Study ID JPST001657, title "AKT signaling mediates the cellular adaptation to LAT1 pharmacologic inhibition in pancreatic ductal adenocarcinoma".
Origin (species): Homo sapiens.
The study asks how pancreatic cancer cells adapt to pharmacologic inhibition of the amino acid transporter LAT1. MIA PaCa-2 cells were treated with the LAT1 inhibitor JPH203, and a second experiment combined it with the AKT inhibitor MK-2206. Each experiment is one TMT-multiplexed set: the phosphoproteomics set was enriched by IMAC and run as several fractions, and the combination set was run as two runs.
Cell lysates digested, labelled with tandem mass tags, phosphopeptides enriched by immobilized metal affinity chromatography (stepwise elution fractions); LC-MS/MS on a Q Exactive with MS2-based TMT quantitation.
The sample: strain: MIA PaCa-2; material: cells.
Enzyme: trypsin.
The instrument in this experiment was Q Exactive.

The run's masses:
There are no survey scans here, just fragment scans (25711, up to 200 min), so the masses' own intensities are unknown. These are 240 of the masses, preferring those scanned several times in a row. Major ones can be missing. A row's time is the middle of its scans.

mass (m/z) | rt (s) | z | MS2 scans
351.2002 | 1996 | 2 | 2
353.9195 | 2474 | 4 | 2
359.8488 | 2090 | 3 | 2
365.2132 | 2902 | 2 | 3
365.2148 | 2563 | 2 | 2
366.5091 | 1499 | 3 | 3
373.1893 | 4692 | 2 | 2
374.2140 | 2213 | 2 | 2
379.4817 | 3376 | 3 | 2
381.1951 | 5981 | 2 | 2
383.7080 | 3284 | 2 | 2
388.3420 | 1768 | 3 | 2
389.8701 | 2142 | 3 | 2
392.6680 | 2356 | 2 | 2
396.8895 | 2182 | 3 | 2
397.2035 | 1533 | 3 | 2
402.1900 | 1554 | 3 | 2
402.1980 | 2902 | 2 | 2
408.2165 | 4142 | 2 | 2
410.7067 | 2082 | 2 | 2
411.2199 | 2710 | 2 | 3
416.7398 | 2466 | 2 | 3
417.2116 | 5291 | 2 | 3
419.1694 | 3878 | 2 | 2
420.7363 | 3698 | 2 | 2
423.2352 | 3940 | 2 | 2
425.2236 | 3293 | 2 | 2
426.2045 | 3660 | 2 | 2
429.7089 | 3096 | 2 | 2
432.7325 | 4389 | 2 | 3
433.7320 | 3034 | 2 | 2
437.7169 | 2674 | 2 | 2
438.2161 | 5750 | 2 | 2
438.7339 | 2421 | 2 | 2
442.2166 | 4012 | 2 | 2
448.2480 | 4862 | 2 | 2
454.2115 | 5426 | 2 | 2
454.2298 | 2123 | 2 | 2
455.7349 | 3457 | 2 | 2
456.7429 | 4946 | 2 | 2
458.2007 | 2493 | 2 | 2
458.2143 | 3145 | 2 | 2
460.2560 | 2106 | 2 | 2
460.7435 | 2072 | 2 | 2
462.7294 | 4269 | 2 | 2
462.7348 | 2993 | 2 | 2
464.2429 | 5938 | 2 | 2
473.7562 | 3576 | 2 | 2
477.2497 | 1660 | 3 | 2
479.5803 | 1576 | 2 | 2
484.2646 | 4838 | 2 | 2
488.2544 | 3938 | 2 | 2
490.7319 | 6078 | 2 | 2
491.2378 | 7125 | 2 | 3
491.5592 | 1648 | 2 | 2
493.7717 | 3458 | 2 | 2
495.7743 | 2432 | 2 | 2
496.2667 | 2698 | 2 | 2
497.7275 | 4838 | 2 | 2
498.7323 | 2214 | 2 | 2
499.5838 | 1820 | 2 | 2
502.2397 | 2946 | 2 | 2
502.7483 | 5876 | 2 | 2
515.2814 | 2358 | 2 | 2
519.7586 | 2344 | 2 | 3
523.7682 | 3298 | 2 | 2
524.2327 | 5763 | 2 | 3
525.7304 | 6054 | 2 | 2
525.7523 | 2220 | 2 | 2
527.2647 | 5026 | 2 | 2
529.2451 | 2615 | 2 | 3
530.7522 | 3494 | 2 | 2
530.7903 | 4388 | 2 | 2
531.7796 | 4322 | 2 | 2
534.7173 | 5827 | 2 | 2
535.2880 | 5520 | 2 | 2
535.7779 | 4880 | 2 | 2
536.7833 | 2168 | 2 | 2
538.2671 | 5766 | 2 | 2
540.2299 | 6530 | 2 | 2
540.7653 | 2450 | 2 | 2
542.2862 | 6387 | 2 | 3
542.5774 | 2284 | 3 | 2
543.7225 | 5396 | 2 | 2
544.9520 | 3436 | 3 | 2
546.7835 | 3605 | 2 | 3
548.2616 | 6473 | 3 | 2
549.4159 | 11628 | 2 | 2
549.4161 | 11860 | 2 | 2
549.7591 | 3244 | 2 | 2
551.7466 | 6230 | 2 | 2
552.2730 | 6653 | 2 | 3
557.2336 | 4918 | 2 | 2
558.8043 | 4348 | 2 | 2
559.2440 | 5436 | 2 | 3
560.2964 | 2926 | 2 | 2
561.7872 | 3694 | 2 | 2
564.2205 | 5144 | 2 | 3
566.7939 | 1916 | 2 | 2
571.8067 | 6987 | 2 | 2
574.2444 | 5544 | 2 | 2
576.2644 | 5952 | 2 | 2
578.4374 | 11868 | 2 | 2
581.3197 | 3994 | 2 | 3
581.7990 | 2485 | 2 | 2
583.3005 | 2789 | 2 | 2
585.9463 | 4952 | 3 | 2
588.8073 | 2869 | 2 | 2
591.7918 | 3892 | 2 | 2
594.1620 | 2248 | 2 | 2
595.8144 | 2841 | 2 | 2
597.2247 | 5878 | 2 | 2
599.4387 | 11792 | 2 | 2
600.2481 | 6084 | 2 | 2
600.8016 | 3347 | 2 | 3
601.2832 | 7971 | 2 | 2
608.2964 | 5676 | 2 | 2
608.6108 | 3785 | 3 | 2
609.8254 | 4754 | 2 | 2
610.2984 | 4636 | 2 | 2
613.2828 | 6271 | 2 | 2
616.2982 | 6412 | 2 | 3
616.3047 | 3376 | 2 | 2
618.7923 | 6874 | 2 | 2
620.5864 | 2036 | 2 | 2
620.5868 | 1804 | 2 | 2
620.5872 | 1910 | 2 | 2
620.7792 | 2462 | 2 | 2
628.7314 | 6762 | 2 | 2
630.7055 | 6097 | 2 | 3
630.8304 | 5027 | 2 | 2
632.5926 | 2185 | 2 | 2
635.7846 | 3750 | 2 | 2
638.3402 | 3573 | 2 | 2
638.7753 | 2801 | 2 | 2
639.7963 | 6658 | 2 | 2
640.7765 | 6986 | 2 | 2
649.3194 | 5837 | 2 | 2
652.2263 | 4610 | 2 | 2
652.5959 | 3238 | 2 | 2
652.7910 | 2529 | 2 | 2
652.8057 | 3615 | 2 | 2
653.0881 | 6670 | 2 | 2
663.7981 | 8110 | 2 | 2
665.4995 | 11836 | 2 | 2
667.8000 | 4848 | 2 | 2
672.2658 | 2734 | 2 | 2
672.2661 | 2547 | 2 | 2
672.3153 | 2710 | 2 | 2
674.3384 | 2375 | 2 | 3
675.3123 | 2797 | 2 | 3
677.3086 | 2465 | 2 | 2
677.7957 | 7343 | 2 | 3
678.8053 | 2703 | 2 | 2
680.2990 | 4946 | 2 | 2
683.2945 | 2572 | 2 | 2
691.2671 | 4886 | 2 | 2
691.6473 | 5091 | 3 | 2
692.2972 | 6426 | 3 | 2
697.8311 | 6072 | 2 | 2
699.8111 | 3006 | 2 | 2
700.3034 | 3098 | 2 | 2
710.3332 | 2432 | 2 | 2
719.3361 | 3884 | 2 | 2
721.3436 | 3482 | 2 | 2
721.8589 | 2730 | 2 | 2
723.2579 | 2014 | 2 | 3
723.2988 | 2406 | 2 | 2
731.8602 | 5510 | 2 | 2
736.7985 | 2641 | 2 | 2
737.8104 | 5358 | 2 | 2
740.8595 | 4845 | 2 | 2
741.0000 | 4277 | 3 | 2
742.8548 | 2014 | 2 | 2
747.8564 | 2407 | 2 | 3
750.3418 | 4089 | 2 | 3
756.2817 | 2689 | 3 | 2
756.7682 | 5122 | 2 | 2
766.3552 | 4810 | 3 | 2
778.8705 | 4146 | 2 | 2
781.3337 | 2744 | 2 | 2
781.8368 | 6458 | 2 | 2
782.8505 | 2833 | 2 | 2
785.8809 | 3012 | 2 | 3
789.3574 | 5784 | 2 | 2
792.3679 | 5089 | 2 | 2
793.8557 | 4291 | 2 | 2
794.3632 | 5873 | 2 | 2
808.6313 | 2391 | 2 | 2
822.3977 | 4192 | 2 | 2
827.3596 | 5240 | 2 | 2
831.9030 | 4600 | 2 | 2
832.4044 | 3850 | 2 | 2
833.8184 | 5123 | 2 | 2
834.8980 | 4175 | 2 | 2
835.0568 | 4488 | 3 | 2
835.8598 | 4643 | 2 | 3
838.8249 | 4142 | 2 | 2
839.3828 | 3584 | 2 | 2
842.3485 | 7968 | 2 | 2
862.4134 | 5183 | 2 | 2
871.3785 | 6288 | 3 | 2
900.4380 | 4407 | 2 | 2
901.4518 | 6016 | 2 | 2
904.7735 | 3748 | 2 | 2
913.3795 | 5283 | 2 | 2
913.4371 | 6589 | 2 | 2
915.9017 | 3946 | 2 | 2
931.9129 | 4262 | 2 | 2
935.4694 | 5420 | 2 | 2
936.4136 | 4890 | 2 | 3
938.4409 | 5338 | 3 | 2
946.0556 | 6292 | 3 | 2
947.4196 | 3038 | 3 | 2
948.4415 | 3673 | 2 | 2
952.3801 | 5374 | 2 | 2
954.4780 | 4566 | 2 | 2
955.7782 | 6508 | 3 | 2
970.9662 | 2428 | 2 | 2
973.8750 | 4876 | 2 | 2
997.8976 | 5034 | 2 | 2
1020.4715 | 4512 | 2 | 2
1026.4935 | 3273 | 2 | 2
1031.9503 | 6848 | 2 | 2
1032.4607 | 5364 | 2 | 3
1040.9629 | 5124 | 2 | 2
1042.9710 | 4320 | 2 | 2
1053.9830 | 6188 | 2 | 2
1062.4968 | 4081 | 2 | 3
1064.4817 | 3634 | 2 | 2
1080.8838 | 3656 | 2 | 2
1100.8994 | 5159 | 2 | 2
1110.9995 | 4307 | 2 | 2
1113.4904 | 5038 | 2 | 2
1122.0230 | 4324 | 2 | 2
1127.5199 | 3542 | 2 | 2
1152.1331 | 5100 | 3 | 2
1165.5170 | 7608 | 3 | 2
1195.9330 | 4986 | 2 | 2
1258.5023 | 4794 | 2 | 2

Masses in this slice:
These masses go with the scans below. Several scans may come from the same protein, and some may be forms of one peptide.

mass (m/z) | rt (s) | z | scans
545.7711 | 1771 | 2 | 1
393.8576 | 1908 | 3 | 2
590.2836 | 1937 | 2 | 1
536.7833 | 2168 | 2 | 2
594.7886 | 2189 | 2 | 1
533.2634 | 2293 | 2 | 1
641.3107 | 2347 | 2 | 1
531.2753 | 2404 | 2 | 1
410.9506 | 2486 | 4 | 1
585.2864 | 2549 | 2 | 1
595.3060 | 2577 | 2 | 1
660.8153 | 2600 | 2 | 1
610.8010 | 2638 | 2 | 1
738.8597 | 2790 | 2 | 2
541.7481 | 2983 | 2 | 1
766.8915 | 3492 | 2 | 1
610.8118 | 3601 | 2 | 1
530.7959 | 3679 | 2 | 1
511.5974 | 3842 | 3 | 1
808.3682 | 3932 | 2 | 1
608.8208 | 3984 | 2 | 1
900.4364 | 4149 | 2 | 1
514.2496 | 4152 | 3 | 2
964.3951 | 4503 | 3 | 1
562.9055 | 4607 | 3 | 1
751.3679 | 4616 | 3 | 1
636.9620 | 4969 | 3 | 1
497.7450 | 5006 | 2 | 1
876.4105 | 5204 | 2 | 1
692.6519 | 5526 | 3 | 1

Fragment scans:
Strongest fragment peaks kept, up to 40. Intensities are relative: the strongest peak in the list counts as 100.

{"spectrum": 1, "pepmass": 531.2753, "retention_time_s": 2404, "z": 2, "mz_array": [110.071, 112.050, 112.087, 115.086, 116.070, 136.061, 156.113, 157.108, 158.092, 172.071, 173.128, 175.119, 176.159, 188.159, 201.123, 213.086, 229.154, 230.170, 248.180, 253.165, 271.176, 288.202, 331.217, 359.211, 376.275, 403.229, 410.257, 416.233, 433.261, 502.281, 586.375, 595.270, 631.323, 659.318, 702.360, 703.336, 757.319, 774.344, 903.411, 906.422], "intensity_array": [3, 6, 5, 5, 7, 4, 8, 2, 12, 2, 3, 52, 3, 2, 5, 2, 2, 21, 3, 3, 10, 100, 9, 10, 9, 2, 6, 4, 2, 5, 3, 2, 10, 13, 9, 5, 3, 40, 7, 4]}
Top hit: [TMT6plex]-EGNEDIR - 0.95
Protein: Syntaxin-18 (STX18, Q9P2W9)
Fragment matches: 112.087 (imm(R-NH3)), 157.108 (y1-H2O), 158.092 (y1-NH3), 172.071 (int GN), 175.119 (y1), 230.170 (tag ion), 271.176 (y2-NH3), 288.202 (y2), 331.217 (a1), 359.211 (b1), 403.229 (y3), 416.233 (b2), 502.281 (a3), 631.323 (a4), 659.318 (b4), 703.336 (y6), 757.319 (b5-NH3), 774.344 (b5)

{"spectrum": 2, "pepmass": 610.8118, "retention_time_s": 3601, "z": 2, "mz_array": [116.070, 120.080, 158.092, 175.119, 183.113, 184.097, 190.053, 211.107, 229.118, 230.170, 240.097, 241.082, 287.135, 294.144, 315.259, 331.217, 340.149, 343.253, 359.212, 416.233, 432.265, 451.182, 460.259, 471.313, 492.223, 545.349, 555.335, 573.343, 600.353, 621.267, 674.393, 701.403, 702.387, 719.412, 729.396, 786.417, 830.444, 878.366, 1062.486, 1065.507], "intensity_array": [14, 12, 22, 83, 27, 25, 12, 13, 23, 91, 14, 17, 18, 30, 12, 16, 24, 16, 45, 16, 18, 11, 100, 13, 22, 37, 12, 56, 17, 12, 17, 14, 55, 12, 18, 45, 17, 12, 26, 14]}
Top hit: [TMT6plex]-LQEEGMER - 0.99
Protein: E3 ubiquitin-protein ligase LRSAM1 (LRSAM1, Q6UWE0)
Fragment matches: 158.092 (y1-NH3), 175.119 (y1), 230.170 (tag ion), 287.135 (y2-NH3), 315.259 (a1), 343.253 (b1), 471.313 (b2), 492.223 (y4), 600.353 (b3), 621.267 (y5), 701.403 (a4), 729.396 (b4), 786.417 (b5), 878.366 (y7)

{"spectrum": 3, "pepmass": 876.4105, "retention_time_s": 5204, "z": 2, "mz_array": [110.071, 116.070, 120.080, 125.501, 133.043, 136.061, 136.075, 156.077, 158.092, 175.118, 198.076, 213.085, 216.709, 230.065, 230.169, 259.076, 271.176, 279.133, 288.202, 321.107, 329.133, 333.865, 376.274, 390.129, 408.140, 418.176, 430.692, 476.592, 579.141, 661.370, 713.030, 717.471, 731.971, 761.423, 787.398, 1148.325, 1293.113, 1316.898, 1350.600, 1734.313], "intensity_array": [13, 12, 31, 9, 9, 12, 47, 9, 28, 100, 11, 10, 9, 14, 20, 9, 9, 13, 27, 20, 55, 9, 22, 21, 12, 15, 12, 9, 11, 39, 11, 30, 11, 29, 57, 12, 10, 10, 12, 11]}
Top hit: none found

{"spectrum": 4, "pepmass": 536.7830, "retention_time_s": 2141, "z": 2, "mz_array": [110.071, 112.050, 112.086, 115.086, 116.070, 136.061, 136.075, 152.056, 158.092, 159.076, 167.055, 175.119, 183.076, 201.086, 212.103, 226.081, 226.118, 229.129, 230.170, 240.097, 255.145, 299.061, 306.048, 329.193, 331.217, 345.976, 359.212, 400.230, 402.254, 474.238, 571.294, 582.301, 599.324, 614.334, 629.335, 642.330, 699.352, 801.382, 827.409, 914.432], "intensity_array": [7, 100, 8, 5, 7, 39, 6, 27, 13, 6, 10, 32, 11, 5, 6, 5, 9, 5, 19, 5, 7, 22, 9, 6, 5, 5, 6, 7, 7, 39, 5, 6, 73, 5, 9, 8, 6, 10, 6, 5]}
Top hit: [TMT6plex]-EDPAGQAR - 0.99
Protein: Intraflagellar transport protein 43 homolog (IFT43, Q96FT9)
Fragment matches: 112.086 (imm(R-NH3)), 158.092 (y1-NH3), 175.119 (y1), 226.118 (int PAG), 229.129 (y2-NH3), 230.170 (tag ion), 331.217 (a1), 359.212 (b1), 474.238 (b2), 571.294 (b3), 582.301 (y6-NH3), 599.324 (y6), 614.334 (a4), 642.330 (b4), 699.352 (b5), 827.409 (b6)

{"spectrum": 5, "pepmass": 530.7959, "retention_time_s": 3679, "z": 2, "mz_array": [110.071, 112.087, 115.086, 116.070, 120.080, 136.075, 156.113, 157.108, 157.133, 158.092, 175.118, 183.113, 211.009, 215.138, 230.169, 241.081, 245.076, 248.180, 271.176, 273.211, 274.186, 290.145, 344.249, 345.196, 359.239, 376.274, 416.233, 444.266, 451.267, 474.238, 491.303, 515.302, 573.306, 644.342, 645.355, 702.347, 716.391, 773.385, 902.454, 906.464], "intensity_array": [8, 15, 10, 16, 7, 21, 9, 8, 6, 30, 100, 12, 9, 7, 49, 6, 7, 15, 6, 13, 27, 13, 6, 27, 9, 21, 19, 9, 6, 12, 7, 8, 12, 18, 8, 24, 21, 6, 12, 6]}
Top hit: [TMT6plex]-DELDALR - 0.95
Protein: Girdin (CCDC88A, Q3V6T2)
Fragment matches: 112.087 (imm(R-NH3)), 157.108 (y1-H2O), 158.092 (y1-NH3), 175.118 (y1), 230.169 (tag ion), 271.176 (y2-NH3), 345.196 (b1), 359.239 (y3), 474.238 (b2), 702.347 (b4), 716.391 (y6), 773.385 (b5)

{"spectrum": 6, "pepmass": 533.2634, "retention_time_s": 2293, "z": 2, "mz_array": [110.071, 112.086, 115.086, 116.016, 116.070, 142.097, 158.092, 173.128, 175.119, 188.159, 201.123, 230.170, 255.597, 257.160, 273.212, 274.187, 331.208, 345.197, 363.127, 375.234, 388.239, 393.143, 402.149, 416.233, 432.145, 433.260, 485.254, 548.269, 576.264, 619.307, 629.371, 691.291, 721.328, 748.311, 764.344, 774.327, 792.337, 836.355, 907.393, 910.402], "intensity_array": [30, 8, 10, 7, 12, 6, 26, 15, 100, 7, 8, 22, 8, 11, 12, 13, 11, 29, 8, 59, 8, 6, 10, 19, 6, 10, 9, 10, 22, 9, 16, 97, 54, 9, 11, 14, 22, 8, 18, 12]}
Top hit: [TMT6plex]-DAC[Carbamidomethyl]DTVR - 0.99
Protein: Isoform 3 of Hsp70-binding protein 1 (HSPBP1, Q9NZL4-3) (or a close relative)
Fragment matches: 112.086 (imm(R-NH3)), 158.092 (y1-NH3), 173.128 (int TV-CO), 175.119 (y1), 201.123 (int TV), 230.170 (tag ion), 257.160 (y2-NH3), 274.187 (y2), 345.197 (b1), 375.234 (y3), 388.239 (a2), 416.233 (b2), 548.269 (a3), 576.264 (b3), 691.291 (b4), 721.328 (y6), 764.344 (a5), 774.327 (b5-H2O), 792.337 (b5)

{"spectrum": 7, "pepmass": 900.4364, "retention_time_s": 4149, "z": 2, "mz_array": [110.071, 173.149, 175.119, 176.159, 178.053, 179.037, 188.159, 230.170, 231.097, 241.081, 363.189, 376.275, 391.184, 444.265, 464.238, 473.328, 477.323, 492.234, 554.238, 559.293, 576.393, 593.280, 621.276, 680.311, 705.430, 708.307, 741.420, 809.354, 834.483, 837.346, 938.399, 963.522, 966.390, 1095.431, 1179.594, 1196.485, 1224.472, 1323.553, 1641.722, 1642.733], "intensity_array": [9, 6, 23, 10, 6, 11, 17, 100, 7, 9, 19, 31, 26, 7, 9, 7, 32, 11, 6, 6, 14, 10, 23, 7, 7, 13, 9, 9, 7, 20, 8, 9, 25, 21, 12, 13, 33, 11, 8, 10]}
Top hit: [TMT6plex]-EPDVS[Phospho]EELDTK[TMT6plex] - 0.25; or [TMT6plex]-C[Carbamidomethyl]TESEEEEVTK[TMT6plex] at M+1 - 0.20; or none of these - 0.55
More than one sequence is compatible with the scan.
Protein: Protein mono-ADP-ribosyltransferase PARP14 (PARP14, Q460N5), if the peptide is right
Fragment matches (top candidate): 230.170 (tag ion), 376.275 (y1), 477.323 (y2), 705.430 (y4), 834.483 (y5), 837.346 (b5), 938.399 (a6), 963.522 (y6), 966.390 (b6), 1095.431 (b7), 1323.553 (b9)

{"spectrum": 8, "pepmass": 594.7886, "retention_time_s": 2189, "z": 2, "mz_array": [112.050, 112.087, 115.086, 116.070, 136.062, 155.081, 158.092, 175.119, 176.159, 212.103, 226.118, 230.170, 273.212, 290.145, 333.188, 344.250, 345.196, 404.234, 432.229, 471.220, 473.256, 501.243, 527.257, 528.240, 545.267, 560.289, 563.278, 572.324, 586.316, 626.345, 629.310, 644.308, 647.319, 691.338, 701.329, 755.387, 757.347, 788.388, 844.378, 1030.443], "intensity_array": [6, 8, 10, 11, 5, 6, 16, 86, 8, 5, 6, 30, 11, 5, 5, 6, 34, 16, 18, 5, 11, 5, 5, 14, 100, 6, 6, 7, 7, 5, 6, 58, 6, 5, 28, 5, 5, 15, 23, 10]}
Top hit: [TMT6plex]-DSPDGPTDR - 0.99
Protein: E3 ubiquitin-protein ligase LRSAM1 (LRSAM1, Q6UWE0)
Fragment matches: 112.087 (imm(R-NH3)), 155.081 (int GP), 158.092 (y1-NH3), 175.119 (y1), 230.170 (tag ion), 290.145 (y2), 345.196 (b1), 404.234 (a2), 432.229 (b2), 471.220 (y4-NH3), 527.257 (y5-H2O), 528.240 (y5-NH3), 545.267 (y5), 644.308 (b4), 701.329 (b5), 757.347 (y7), 844.378 (y8)

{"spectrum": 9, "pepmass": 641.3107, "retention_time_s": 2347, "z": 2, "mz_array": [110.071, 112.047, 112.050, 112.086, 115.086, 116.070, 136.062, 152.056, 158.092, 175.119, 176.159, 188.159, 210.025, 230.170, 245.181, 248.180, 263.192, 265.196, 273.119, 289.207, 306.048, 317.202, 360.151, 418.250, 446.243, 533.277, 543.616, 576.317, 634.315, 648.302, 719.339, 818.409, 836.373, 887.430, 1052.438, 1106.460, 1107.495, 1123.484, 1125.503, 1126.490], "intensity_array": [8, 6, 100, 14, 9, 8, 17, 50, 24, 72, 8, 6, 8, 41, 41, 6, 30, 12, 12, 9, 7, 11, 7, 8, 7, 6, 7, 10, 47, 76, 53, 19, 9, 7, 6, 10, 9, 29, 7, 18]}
Top hit: [TMT6plex]-SESDAVSSDR - 0.99
Protein: E3 ubiquitin-protein ligase XIAP (XIAP, P98170)
Fragment matches: 112.086 (imm(R-NH3)), 158.092 (y1-NH3), 175.119 (y1), 230.170 (tag ion), 273.119 (y2-NH3), 289.207 (a1), 317.202 (b1), 360.151 (y3-NH3), 418.250 (a2), 446.243 (b2), 533.277 (b3), 634.315 (y6), 648.302 (b4), 719.339 (b5), 818.409 (b6), 836.373 (y8), 887.430 (b7-H2O), 1107.495 (b9)

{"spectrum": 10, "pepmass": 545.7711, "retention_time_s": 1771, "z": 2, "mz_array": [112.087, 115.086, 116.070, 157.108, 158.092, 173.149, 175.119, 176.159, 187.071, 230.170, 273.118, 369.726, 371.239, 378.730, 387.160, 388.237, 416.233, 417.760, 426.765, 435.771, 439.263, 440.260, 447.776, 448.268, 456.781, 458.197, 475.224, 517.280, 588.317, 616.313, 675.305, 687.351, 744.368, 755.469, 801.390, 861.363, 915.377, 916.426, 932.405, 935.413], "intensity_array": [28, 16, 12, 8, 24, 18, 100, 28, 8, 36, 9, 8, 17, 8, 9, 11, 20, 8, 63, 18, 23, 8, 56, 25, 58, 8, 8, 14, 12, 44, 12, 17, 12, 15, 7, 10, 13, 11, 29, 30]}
Top hit: [TMT6plex]-GEEAAGGDR - 0.99
Protein: 5-hydroxymethyl-dUMP N-hydrolase (DNPH1, O43598)
Fragment matches: 112.087 (imm(R-NH3)), 157.108 (y1-H2O), 158.092 (y1-NH3), 175.119 (y1), 230.170 (tag ion), 273.118 (y2-NH3), 387.160 (y4-NH3), 388.237 (a2), 416.233 (b2), 458.197 (y5-NH3), 475.224 (y5), 517.280 (a3), 588.317 (a4), 616.313 (b4), 675.305 (y7), 687.351 (b5), 744.368 (b6), 801.390 (b7), 916.426 (b8)

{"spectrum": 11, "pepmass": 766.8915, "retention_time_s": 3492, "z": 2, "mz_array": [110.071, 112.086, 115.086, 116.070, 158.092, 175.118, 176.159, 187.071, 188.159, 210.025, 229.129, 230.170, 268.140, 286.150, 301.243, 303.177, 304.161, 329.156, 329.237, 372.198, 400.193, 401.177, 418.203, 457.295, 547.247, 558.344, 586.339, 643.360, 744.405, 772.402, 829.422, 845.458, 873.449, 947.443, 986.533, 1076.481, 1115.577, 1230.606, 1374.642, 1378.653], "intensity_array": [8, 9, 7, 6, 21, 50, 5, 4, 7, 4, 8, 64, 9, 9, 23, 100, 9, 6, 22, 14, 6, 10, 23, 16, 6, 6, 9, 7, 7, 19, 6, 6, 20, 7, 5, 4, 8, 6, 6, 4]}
Top hit: [TMT6plex]-VQEGETIEDGAR - 0.99
Protein: Oxidized purine nucleoside triphosphate hydrolase (NUDT1, P36639)
Fragment matches: 112.086 (imm(R-NH3)), 158.092 (y1-NH3), 175.118 (y1), 187.071 (int EG), 229.129 (y2-NH3), 230.170 (tag ion), 286.150 (y3-NH3), 301.243 (a1), 303.177 (y3), 329.237 (b1), 400.193 (y4-H2O), 401.177 (y4-NH3), 418.203 (y4), 457.295 (b2), 547.247 (y5), 558.344 (a3), 586.339 (b3), 643.360 (b4), 744.405 (a5), 772.402 (b5), 845.458 (a6), 873.449 (b6), 947.443 (y9), 986.533 (b7), 1076.481 (y10), 1115.577 (b8), 1230.606 (b9)

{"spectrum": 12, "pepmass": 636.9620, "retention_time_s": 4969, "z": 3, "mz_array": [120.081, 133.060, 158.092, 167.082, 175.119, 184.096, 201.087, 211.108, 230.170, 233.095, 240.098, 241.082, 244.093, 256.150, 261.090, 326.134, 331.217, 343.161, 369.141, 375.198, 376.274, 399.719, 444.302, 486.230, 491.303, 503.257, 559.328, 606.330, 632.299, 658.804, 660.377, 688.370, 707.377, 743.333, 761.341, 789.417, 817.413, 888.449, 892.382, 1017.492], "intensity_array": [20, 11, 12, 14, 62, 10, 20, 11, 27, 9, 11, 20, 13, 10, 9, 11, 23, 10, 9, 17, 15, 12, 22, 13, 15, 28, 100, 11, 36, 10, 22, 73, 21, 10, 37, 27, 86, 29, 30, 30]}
Top hit: [TMT6plex]-TIDEEAEMEEQAER - 0.99
Protein: Probable E3 ubiquitin-protein ligase HERC1 (HERC1, Q15751)
Fragment matches: 158.092 (y1-NH3), 175.119 (y1), 201.087 (int EA), 230.170 (tag ion), 233.095 (int EM-CO), 261.090 (int EM), 331.217 (b1), 375.198 (y3), 444.302 (b2), 486.230 (y4-NH3), 503.257 (y4), 559.328 (b3), 632.299 (y5), 660.377 (a4), 688.370 (b4), 743.333 (y6-H2O), 761.341 (y6), 789.417 (a5), 817.413 (b5), 888.449 (b6), 892.382 (y7), 1017.492 (b7)

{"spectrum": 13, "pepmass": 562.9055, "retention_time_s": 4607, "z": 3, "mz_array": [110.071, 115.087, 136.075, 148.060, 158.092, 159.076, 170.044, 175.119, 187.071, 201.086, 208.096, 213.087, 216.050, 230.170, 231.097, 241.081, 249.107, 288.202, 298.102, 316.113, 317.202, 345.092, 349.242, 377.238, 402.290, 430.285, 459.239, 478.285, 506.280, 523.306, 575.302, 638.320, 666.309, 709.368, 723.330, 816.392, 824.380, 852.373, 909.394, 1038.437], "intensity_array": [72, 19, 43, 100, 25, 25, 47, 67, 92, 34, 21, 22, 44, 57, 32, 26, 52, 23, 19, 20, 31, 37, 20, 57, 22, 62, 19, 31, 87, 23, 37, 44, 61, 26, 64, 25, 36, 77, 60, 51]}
Top hit: [TMT6plex]-FEC[Carbamidomethyl]GEGEEAAETE - 0.99
Protein: Elongation factor Ts, mitochondrial (TSFM, P43897)
Fragment matches: 148.060 (y1), 159.076 (int GE-CO), 187.071 (int GE), 201.086 (int EA), 230.170 (tag ion), 231.097 (y2-H2O), 249.107 (y2), 298.102 (int EGE-H2O), 316.113 (int EGE), 349.242 (a1), 377.238 (b1), 478.285 (a2), 506.280 (b2), 638.320 (a3), 666.309 (b3), 723.330 (b4), 824.380 (a5), 852.373 (b5), 909.394 (b6), 1038.437 (b7)

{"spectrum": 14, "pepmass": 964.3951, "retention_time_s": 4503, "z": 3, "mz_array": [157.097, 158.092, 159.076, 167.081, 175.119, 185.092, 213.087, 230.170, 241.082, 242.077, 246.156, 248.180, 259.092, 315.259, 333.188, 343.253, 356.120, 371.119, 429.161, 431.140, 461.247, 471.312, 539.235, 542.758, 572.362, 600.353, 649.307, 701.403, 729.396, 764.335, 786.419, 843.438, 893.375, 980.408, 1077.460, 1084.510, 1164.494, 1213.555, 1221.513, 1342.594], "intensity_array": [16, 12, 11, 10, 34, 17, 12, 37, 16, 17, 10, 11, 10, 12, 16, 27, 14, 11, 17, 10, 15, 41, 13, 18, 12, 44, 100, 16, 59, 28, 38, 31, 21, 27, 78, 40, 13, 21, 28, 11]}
Top hit: [TMT6plex]-LQEEGGGS[Phospho]DEEETGSPSEDGMQSAR - 0.99
Protein: Periodic tryptophan protein 1 homolog (PWP1, Q13610)
Fragment matches: 157.097 (int SP-CO), 158.092 (y1-NH3), 159.076 (int TG), 167.081 (int SP-H2O), 175.119 (y1), 185.092 (int SP), 230.170 (tag ion), 241.082 (int EE-H2O), 246.156 (y2), 259.092 (int EE), 315.259 (a1), 333.188 (y3), 343.253 (b1), 429.161 (int PSED), 461.247 (y4), 471.312 (b2), 539.235 (y10^2+), 572.362 (a3), 600.353 (b3), 649.307 (y6), 701.403 (a4), 729.396 (b4), 764.335 (y7), 786.419 (b5), 843.438 (b6), 893.375 (y8), 980.408 (y9), 1077.460 (y10), 1084.510 (b9-H3PO4), 1164.494 (y11), 1213.555 (b10-H3PO4), 1221.513 (y12), 1342.594 (b11-H3PO4)

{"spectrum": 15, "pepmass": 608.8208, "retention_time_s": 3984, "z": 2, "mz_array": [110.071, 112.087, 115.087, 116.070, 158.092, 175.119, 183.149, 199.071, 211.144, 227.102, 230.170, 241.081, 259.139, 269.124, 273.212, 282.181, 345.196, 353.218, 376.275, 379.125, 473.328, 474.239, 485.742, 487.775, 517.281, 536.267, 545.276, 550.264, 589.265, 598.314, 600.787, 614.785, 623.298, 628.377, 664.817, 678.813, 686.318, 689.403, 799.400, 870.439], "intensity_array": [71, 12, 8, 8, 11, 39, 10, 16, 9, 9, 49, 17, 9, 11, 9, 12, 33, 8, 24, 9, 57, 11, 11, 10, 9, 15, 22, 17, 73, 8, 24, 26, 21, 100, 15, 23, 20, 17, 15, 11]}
Top hit: [TMT6plex]-DEDPLAATR - 0.99
Protein: tRNA methyltransferase 10 homolog C (TRMT10C, Q7L0Y3)
Fragment matches: 112.087 (imm(R-NH3)), 158.092 (y1-NH3), 175.119 (y1), 230.170 (tag ion), 259.139 (y2-NH3), 282.181 (int PLA), 345.196 (b1), 353.218 (int PLAA), 474.239 (b2), 589.265 (b3), 628.377 (y6), 686.318 (b4), 799.400 (b5), 870.439 (b6)

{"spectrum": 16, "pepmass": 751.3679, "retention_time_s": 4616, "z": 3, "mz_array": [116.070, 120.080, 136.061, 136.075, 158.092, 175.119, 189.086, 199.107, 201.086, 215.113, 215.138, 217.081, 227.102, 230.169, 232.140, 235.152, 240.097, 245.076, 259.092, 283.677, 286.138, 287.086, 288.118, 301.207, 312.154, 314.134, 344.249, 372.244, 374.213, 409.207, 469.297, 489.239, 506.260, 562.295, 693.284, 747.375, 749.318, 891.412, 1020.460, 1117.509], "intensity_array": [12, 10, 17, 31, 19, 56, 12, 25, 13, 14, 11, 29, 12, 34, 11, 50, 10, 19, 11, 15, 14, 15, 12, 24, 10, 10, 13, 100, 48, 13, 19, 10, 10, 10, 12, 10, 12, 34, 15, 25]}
Top hit: [TMT6plex]-AAPPPVDEEPESSEVDAAGR - 0.99
Protein: Cytospin-B (SPECC1, Q5M775)
Fragment matches: 158.092 (y1-NH3), 175.119 (y1), 189.086 (int ES-CO), 199.107 (int EP-CO), 215.113 (y2-NH3), 217.081 (int ES), 227.102 (int EP), 230.169 (tag ion), 232.140 (y2), 245.076 (int DE), 259.092 (int EE), 286.138 (int VDA), 301.207 (b1), 312.154 (int PVD), 314.134 (int PES), 344.249 (a2), 372.244 (b2), 374.213 (y4), 409.207 (int PPVD), 469.297 (b3), 489.239 (y5), 506.260 (int PPPVD), 891.412 (y9), 1020.460 (y10), 1117.509 (y11)

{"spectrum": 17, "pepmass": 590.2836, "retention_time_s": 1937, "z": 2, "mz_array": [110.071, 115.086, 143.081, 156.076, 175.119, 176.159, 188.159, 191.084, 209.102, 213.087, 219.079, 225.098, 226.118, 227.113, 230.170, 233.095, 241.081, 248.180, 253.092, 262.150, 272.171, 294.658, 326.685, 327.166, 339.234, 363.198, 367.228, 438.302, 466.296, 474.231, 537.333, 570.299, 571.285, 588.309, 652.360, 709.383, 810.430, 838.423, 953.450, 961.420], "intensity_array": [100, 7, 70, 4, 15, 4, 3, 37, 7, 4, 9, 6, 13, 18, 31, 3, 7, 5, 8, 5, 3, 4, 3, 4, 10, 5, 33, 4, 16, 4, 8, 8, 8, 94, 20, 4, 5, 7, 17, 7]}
Top hit: [TMT6plex]-HVADGEDHA - 0.99
Protein: Lysosomal acid phosphatase (ACP2, P11117)
Fragment matches: 110.071 (imm(H)), 209.102 (y2-H2O), 227.113 (y2), 230.170 (tag ion), 326.685 (b4^2+), 339.234 (a1), 367.228 (b1), 438.302 (a2), 466.296 (b2), 537.333 (b3), 652.360 (b4), 709.383 (b5), 810.430 (a6), 838.423 (b6), 953.450 (b7)

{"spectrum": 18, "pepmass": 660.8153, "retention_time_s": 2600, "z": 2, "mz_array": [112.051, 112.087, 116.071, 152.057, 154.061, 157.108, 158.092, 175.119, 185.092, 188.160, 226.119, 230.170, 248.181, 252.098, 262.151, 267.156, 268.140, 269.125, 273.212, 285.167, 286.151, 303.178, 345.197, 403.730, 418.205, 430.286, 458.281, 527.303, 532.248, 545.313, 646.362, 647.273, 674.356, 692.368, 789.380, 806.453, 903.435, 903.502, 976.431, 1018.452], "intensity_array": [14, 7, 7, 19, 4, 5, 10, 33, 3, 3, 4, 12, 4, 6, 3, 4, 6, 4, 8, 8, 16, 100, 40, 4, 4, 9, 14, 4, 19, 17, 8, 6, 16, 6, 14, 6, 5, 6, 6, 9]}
Top hit: [TMT6plex]-DLSEN[Deamidated]NDQR - 0.98
Protein: Golgi membrane protein 1 (GOLM1, Q8NBJ4)
Fragment matches: 112.087 (imm(R-NH3)), 157.108 (y1-H2O), 158.092 (y1-NH3), 175.119 (y1), 230.170 (tag ion), 285.167 (y2-H2O), 286.151 (y2-NH3), 303.178 (y2), 345.197 (b1), 418.205 (y3), 430.286 (a2), 458.281 (b2), 527.303 (b3-H2O), 532.248 (y4), 545.313 (b3), 646.362 (a4), 647.273 (y5), 674.356 (b4), 789.380 (b5), 976.431 (y8), 1018.452 (b7)

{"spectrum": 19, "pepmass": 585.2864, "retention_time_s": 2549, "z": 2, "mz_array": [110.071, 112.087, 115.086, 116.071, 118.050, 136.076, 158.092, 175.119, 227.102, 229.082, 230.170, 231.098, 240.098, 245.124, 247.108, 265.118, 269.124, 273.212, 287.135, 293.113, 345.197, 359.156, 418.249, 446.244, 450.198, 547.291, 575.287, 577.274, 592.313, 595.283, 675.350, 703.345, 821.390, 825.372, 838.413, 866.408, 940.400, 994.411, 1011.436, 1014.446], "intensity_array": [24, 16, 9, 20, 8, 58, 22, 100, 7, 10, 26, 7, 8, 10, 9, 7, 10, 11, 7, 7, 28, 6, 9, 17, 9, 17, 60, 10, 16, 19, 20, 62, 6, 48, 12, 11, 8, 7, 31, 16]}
Top hit: [TMT6plex]-DTEQYER - 0.99
Protein: Periodic tryptophan protein 1 homolog (PWP1, Q13610)
Fragment matches: 112.087 (imm(R-NH3)), 136.076 (imm(Y)), 158.092 (y1-NH3), 175.119 (y1), 230.170 (tag ion), 231.098 (int TE), 265.118 (int YE-CO), 287.135 (y2-NH3), 293.113 (int YE), 345.197 (b1), 359.156 (int TEQ), 418.249 (a2), 446.244 (b2), 450.198 (y3-NH3), 547.291 (a3), 575.287 (b3), 577.274 (y4-H2O), 595.283 (y4), 675.350 (a4), 703.345 (b4), 825.372 (y6), 838.413 (a5), 866.408 (b5)

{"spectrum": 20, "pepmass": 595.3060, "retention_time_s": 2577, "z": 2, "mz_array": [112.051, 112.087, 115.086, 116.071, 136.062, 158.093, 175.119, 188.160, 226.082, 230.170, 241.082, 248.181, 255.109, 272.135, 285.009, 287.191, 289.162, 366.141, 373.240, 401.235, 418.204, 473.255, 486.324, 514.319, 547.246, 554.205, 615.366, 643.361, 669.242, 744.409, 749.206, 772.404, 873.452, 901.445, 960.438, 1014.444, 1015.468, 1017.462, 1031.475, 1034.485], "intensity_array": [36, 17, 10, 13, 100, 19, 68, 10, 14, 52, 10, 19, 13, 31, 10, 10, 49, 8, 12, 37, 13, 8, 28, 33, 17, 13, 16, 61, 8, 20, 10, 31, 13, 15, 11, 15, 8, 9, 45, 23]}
Top hit: [TMT6plex]-GNLEEENR - 0.99
Protein: Girdin (CCDC88A, Q3V6T2)
Fragment matches: 112.087 (imm(R-NH3)), 158.093 (y1-NH3), 175.119 (y1), 230.170 (tag ion), 272.135 (y2-NH3), 287.191 (b1), 289.162 (y2), 373.240 (a2), 401.235 (b2), 418.204 (y3), 486.324 (a3), 514.319 (b3), 547.246 (y4), 615.366 (a4), 643.361 (b4), 744.409 (a5), 772.404 (b5), 873.452 (a6), 901.445 (b6)

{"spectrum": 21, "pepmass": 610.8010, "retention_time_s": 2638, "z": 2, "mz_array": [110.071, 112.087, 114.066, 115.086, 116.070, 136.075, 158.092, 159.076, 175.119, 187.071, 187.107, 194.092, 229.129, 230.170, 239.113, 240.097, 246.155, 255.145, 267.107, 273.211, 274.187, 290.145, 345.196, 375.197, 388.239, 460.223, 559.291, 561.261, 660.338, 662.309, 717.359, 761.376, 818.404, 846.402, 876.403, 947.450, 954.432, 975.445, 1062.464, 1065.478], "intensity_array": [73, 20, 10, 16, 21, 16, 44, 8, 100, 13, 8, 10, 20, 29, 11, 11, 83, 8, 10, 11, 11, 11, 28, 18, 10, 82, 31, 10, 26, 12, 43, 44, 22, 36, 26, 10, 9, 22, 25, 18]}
Top hit: [TMT6plex]-DDVTGEEAR - 0.99
Protein: Inactive tyrosine-protein kinase 7 (PTK7, Q13308)
Fragment matches: 112.087 (imm(R-NH3)), 158.092 (y1-NH3), 159.076 (int TG), 175.119 (y1), 187.071 (int GE), 229.129 (y2-NH3), 230.170 (tag ion), 246.155 (y2), 345.196 (b1), 375.197 (y3), 460.223 (b2), 559.291 (b3), 561.261 (y5), 660.338 (b4), 662.309 (y6), 717.359 (b5), 761.376 (y7), 818.404 (a6), 846.402 (b6), 876.403 (y8), 947.450 (a7), 975.445 (b7)

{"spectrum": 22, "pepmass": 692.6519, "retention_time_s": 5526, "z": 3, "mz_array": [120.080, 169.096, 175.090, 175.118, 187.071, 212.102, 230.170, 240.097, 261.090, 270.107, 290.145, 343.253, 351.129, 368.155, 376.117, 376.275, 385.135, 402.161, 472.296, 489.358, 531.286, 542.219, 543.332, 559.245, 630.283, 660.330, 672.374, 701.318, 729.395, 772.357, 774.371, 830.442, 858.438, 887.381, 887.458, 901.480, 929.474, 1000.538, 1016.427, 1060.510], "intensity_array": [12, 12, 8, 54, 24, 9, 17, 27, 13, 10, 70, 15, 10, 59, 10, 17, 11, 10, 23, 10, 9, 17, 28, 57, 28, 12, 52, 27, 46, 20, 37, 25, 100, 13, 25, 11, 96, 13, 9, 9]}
Top hit: [TMT6plex]-LEAEGEAMEDAAAPGDDR - 0.99
Protein: Isoform 2 of NADH dehydrogenase [ubiquinone] flavoprotein 3, mitochondrial (NDUFV3, P56181-2)
Fragment matches: 169.096 (int AP), 175.118 (y1), 187.071 (int EG), 230.170 (tag ion), 261.090 (int ME), 270.107 (int PGD), 290.145 (y2), 343.253 (b1), 376.117 (int MED), 385.135 (int PGDD), 472.296 (b2), 542.219 (y5-NH3), 543.332 (b3), 559.245 (y5), 630.283 (y6), 672.374 (b4), 701.318 (y7), 729.395 (b5), 772.357 (y8), 830.442 (a6), 858.438 (b6), 887.381 (y9), 901.480 (a7), 929.474 (b7), 1016.427 (y10), 1060.510 (b8)

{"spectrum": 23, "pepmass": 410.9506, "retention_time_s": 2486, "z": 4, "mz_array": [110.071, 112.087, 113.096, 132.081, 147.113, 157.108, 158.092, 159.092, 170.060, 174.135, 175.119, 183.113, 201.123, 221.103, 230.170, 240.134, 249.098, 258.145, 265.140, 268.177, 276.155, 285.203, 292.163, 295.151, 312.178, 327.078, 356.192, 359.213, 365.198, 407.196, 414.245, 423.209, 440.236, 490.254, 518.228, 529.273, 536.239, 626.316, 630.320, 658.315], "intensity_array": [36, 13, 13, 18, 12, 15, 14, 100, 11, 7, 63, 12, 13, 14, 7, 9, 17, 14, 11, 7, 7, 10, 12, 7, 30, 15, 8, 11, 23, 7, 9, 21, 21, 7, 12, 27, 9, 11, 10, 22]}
Top hit: no confident match

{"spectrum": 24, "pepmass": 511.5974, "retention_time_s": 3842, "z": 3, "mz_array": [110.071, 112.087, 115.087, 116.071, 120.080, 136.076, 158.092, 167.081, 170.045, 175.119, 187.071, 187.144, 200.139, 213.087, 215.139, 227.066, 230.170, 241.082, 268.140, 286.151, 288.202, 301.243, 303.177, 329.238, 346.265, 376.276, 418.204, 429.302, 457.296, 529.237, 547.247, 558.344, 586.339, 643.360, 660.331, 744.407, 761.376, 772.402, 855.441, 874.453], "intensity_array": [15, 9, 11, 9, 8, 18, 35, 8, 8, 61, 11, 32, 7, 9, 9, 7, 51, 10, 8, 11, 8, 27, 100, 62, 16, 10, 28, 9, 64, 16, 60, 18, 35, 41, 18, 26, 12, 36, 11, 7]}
Same neutral mass as scan 11, in a different charge state, but 6 min later. Shared peaks include that scan's b2, b3, b4, b5, y1, y3, y4 and y5.
Top hit: [TMT6plex]-VQEGETIEDGAR - 0.99
Protein: Oxidized purine nucleoside triphosphate hydrolase (NUDT1, P36639)
Fragment matches: 112.087 (imm(R-NH3)), 158.092 (y1-NH3), 175.119 (y1), 187.071 (int EG), 187.144 (int TI-CO), 215.139 (int TI), 230.170 (tag ion), 286.151 (y3-NH3), 301.243 (a1), 303.177 (y3), 329.238 (b1), 418.204 (y4), 429.302 (a2), 457.296 (b2), 529.237 (y5-H2O), 547.247 (y5), 558.344 (a3), 586.339 (b3), 643.360 (b4), 660.331 (y6), 744.407 (a5), 761.376 (y7), 772.402 (b5), 855.441 (b6-H2O)

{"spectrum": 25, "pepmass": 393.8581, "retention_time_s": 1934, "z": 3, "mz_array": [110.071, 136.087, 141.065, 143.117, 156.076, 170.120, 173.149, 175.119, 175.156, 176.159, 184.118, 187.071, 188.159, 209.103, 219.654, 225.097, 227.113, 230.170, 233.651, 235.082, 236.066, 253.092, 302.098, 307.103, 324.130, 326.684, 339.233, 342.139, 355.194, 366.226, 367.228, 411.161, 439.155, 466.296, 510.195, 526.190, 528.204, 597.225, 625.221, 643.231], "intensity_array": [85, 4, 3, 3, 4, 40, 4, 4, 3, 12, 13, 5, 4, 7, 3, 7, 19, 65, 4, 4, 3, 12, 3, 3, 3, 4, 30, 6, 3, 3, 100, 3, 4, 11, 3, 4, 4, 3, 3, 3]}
The same neutral mass as scan 17, at another charge and at about the same time. Shared peaks include scan 17's b1, b2, b4^2+ and y2.
Top hit: [TMT6plex]-HVADGEDHA - 0.99
Protein: Lysosomal acid phosphatase (ACP2, P11117)
Fragment matches: 110.071 (imm(H)), 184.118 (b1^2+), 187.071 (int AD), 209.103 (y2-H2O), 225.097 (int DH-CO), 227.113 (y2), 230.170 (tag ion), 233.651 (b2^2+), 253.092 (int DH), 302.098 (int DGE), 324.130 (y3-H2O), 326.684 (b4^2+), 339.233 (a1), 342.139 (y3), 355.194 (b5^2+), 367.228 (b1), 439.155 (int GEDH), 466.296 (b2), 510.195 (y5-H2O), 528.204 (y5), 625.221 (y6-H2O), 643.231 (y6)

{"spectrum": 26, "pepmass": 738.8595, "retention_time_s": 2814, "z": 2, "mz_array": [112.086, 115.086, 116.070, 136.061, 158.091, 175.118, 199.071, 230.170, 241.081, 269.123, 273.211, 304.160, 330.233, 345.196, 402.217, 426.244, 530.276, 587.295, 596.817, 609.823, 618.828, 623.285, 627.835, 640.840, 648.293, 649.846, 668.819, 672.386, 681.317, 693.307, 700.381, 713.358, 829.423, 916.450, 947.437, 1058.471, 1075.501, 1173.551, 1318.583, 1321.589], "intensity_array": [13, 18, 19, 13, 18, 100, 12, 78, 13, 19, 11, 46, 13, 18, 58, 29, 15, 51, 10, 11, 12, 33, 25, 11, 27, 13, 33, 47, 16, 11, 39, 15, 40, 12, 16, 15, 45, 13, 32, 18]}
Top hit: [TMT6plex]-GDQGIESQEER - 0.99
Protein: Serine/threonine-protein kinase 40 (STK40, Q8N2I9)
Fragment matches: 112.086 (imm(R-NH3)), 158.091 (y1-NH3), 175.118 (y1), 230.170 (tag ion), 304.160 (y2), 402.217 (b2), 530.276 (b3), 587.295 (b4), 648.293 (y5), 672.386 (a5), 700.381 (b5), 829.423 (b6), 916.450 (b7), 947.437 (y8), 1058.471 (y9-NH3), 1075.501 (y9), 1173.551 (b9)

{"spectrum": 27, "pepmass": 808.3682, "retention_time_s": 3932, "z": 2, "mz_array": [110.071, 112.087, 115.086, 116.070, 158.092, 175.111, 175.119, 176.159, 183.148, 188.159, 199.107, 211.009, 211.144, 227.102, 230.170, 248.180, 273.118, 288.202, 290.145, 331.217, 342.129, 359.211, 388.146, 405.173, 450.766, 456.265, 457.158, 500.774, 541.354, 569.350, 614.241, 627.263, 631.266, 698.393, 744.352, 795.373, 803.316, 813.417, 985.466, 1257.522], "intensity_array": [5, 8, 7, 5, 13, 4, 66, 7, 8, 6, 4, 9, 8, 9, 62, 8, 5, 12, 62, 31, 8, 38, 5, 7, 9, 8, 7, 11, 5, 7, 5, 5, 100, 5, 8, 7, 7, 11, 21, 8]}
Top hit: [TMT6plex]-EPLEDGDPEDDR - 0.99
Protein: Periodic tryptophan protein 1 homolog (PWP1, Q13610)
Fragment matches: 112.087 (imm(R-NH3)), 158.092 (y1-NH3), 175.119 (y1), 183.148 (int PL-CO), 199.107 (int PE-CO), 211.144 (int PL), 227.102 (int PE), 230.170 (tag ion), 273.118 (y2-NH3), 290.145 (y2), 331.217 (a1), 342.129 (int DPE), 359.211 (b1), 388.146 (y3-NH3), 405.173 (y3), 456.265 (b2), 457.158 (int DPED), 541.354 (a3), 569.350 (b3), 614.241 (y5-NH3), 627.263 (int PLEDGD), 631.266 (y5), 698.393 (b4), 803.316 (y7), 813.417 (b5), 985.466 (b7), 1257.522 (y11)

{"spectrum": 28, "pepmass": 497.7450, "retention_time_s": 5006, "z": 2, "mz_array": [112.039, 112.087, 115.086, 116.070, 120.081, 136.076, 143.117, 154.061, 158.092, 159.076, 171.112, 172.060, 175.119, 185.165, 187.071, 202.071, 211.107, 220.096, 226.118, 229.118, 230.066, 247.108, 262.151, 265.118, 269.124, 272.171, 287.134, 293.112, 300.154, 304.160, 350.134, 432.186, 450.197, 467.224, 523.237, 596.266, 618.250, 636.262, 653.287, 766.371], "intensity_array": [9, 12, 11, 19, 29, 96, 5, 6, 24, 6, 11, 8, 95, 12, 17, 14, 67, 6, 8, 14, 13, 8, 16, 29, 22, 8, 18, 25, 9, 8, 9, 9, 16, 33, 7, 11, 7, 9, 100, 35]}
Top hit: [Acetyl]-SVLGEYER - 0.99
Protein: Serine/threonine-protein kinase Nek9 (NEK9, Q8TD19)
Fragment matches: 112.087 (imm(R-NH3)), 136.076 (imm(Y)), 143.117 (int LG-CO), 158.092 (y1-NH3), 159.076 (int GE-CO), 171.112 (int LG), 175.119 (y1), 187.071 (int GE), 211.107 (b2-H2O), 229.118 (b2), 265.118 (int EY-CO), 287.134 (y2-NH3), 293.112 (int EY), 300.154 (int LGE), 304.160 (y2), 350.134 (int GEY), 450.197 (y3-NH3), 467.224 (y3), 596.266 (y4), 636.262 (y5-NH3), 653.287 (y5), 766.371 (y6)

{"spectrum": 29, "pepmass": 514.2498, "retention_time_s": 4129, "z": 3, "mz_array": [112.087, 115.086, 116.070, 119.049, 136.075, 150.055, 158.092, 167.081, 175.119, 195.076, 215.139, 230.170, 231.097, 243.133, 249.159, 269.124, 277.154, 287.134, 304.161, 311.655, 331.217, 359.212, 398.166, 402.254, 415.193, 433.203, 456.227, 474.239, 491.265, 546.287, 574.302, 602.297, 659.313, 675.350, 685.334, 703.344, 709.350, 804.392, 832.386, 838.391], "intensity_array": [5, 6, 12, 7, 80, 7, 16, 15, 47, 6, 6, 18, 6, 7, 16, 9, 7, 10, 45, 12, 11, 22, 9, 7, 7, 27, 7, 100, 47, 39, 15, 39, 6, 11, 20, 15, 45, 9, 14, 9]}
Top hit: [TMT6plex]-EDQTEYLEER - 0.99
Protein: Heat shock protein HSP 90-alpha (HSP90AA1, P07900) (or a close relative)
Fragment matches: 112.087 (imm(R-NH3)), 136.075 (imm(Y)), 158.092 (y1-NH3), 175.119 (y1), 215.139 (int LE-CO), 230.170 (tag ion), 231.097 (int TE), 243.133 (int LE), 249.159 (int YL-CO), 277.154 (int YL), 287.134 (y2-NH3), 304.161 (y2), 331.217 (a1), 359.212 (b1), 415.193 (y3-H2O), 433.203 (y3), 456.227 (b2-H2O), 474.239 (b2), 546.287 (y4), 574.302 (a3), 602.297 (b3), 675.350 (a4), 685.334 (b4-H2O), 703.344 (b4), 709.350 (y5), 804.392 (a5), 832.386 (b5), 838.391 (y6)

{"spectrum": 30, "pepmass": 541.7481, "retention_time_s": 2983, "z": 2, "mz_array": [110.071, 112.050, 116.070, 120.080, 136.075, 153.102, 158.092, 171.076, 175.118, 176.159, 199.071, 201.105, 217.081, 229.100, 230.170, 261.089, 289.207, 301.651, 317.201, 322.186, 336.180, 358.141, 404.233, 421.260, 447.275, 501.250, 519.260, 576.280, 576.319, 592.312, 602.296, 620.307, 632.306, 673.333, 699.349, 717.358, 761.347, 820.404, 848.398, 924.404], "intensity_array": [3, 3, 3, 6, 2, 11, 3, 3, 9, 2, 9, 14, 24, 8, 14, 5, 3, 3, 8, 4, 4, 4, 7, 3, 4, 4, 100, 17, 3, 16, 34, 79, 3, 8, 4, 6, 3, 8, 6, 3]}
Top hit: [TMT6plex]-SSDTPMES - 0.99
Protein: Periodic tryptophan protein 1 homolog (PWP1, Q13610)
Fragment matches: 201.105 (int PM-CO), 217.081 (y2-H2O), 229.100 (int PM), 230.170 (tag ion), 261.089 (int ME), 289.207 (a1), 317.201 (b1), 358.141 (int PME), 404.233 (b2), 501.250 (b3-H2O), 519.260 (b3), 592.312 (a4), 602.296 (b4-H2O), 620.307 (b4), 699.349 (b5-H2O), 717.358 (b5), 820.404 (a6), 848.398 (b6)

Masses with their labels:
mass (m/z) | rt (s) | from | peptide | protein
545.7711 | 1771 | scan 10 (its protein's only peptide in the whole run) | [TMT6plex]-GEEAAGGDR | DNPH1 (rests on one peptide)
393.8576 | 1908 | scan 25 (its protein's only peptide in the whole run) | [TMT6plex]-HVADGEDHA | ACP2 (rests on one peptide)
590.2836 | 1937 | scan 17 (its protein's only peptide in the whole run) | [TMT6plex]-HVADGEDHA | ACP2 (rests on one peptide)
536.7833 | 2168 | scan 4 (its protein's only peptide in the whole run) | [TMT6plex]-EDPAGQAR | IFT43 (rests on one peptide)
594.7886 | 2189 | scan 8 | [TMT6plex]-DSPDGPTDR | LRSAM1
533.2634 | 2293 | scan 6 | [TMT6plex]-DAC[Carbamidomethyl]DTVR | HSPBP1 (or a close relative)
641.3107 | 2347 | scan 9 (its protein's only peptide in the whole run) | [TMT6plex]-SESDAVSSDR | XIAP (rests on one peptide)
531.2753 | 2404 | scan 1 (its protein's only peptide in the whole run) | [TMT6plex]-EGNEDIR | STX18 (rests on one peptide)
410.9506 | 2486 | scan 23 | unknown | -
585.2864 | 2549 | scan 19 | [TMT6plex]-DTEQYER | PWP1
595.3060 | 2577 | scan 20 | [TMT6plex]-GNLEEENR | CCDC88A
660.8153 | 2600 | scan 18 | [TMT6plex]-DLSEN[Deamidated]NDQR | GOLM1
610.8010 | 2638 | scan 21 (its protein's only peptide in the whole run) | [TMT6plex]-DDVTGEEAR | PTK7 (rests on one peptide)
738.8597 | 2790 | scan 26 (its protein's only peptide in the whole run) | [TMT6plex]-GDQGIESQEER | STK40 (rests on one peptide)
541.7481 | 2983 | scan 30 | [TMT6plex]-SSDTPMES | PWP1
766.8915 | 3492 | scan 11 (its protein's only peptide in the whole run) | [TMT6plex]-VQEGETIEDGAR | NUDT1 (rests on one peptide)
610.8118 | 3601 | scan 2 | [TMT6plex]-LQEEGMER | LRSAM1
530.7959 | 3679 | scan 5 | [TMT6plex]-DELDALR | CCDC88A
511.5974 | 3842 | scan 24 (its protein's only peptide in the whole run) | [TMT6plex]-VQEGETIEDGAR | NUDT1 (rests on one peptide)
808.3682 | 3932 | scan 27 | [TMT6plex]-EPLEDGDPEDDR | PWP1
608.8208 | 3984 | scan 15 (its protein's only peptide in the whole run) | [TMT6plex]-DEDPLAATR | TRMT10C (rests on one peptide)
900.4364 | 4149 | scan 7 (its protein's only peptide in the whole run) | [TMT6plex]-EPDVS[Phospho]EELDTK[TMT6plex] (only a guess) | PARP14, if the peptide is right (rests on one peptide)
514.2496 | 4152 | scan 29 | [TMT6plex]-EDQTEYLEER | HSP90AA1 (or a close relative)
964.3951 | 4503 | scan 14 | [TMT6plex]-LQEEGGGS[Phospho]DEEETGSPSEDGMQSAR | PWP1
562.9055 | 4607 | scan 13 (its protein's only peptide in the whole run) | [TMT6plex]-FEC[Carbamidomethyl]GEGEEAAETE | TSFM (rests on one peptide)
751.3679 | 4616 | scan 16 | [TMT6plex]-AAPPPVDEEPESSEVDAAGR | SPECC1
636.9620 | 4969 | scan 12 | [TMT6plex]-TIDEEAEMEEQAER | HERC1
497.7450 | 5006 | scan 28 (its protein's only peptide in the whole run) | [Acetyl]-SVLGEYER | NEK9 (rests on one peptide)
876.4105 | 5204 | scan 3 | unknown | -
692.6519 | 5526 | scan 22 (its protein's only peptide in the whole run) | [TMT6plex]-LEAEGEAMEDAAAPGDDR | NDUFV3 (rests on one peptide)

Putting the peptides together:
- Scans 2 and 8: 2 peptides of E3 ubiquitin-protein ligase LRSAM1 (LRSAM1, Q6UWE0). These scans cover residues 233-241 and 565-572 of its 723 residues.
- Scans 5 and 20: 2 peptides of Girdin (CCDC88A, Q3V6T2). These scans cover residues 310-316 and 1318-1325 of its 1871 residues.
- Scans 14, 19, 27 and 30: 4 peptides of Periodic tryptophan protein 1 homolog (PWP1, Q13610). These scans cover residues 43-67, 74-85, 134-140 and 494-501 of its 501 residues.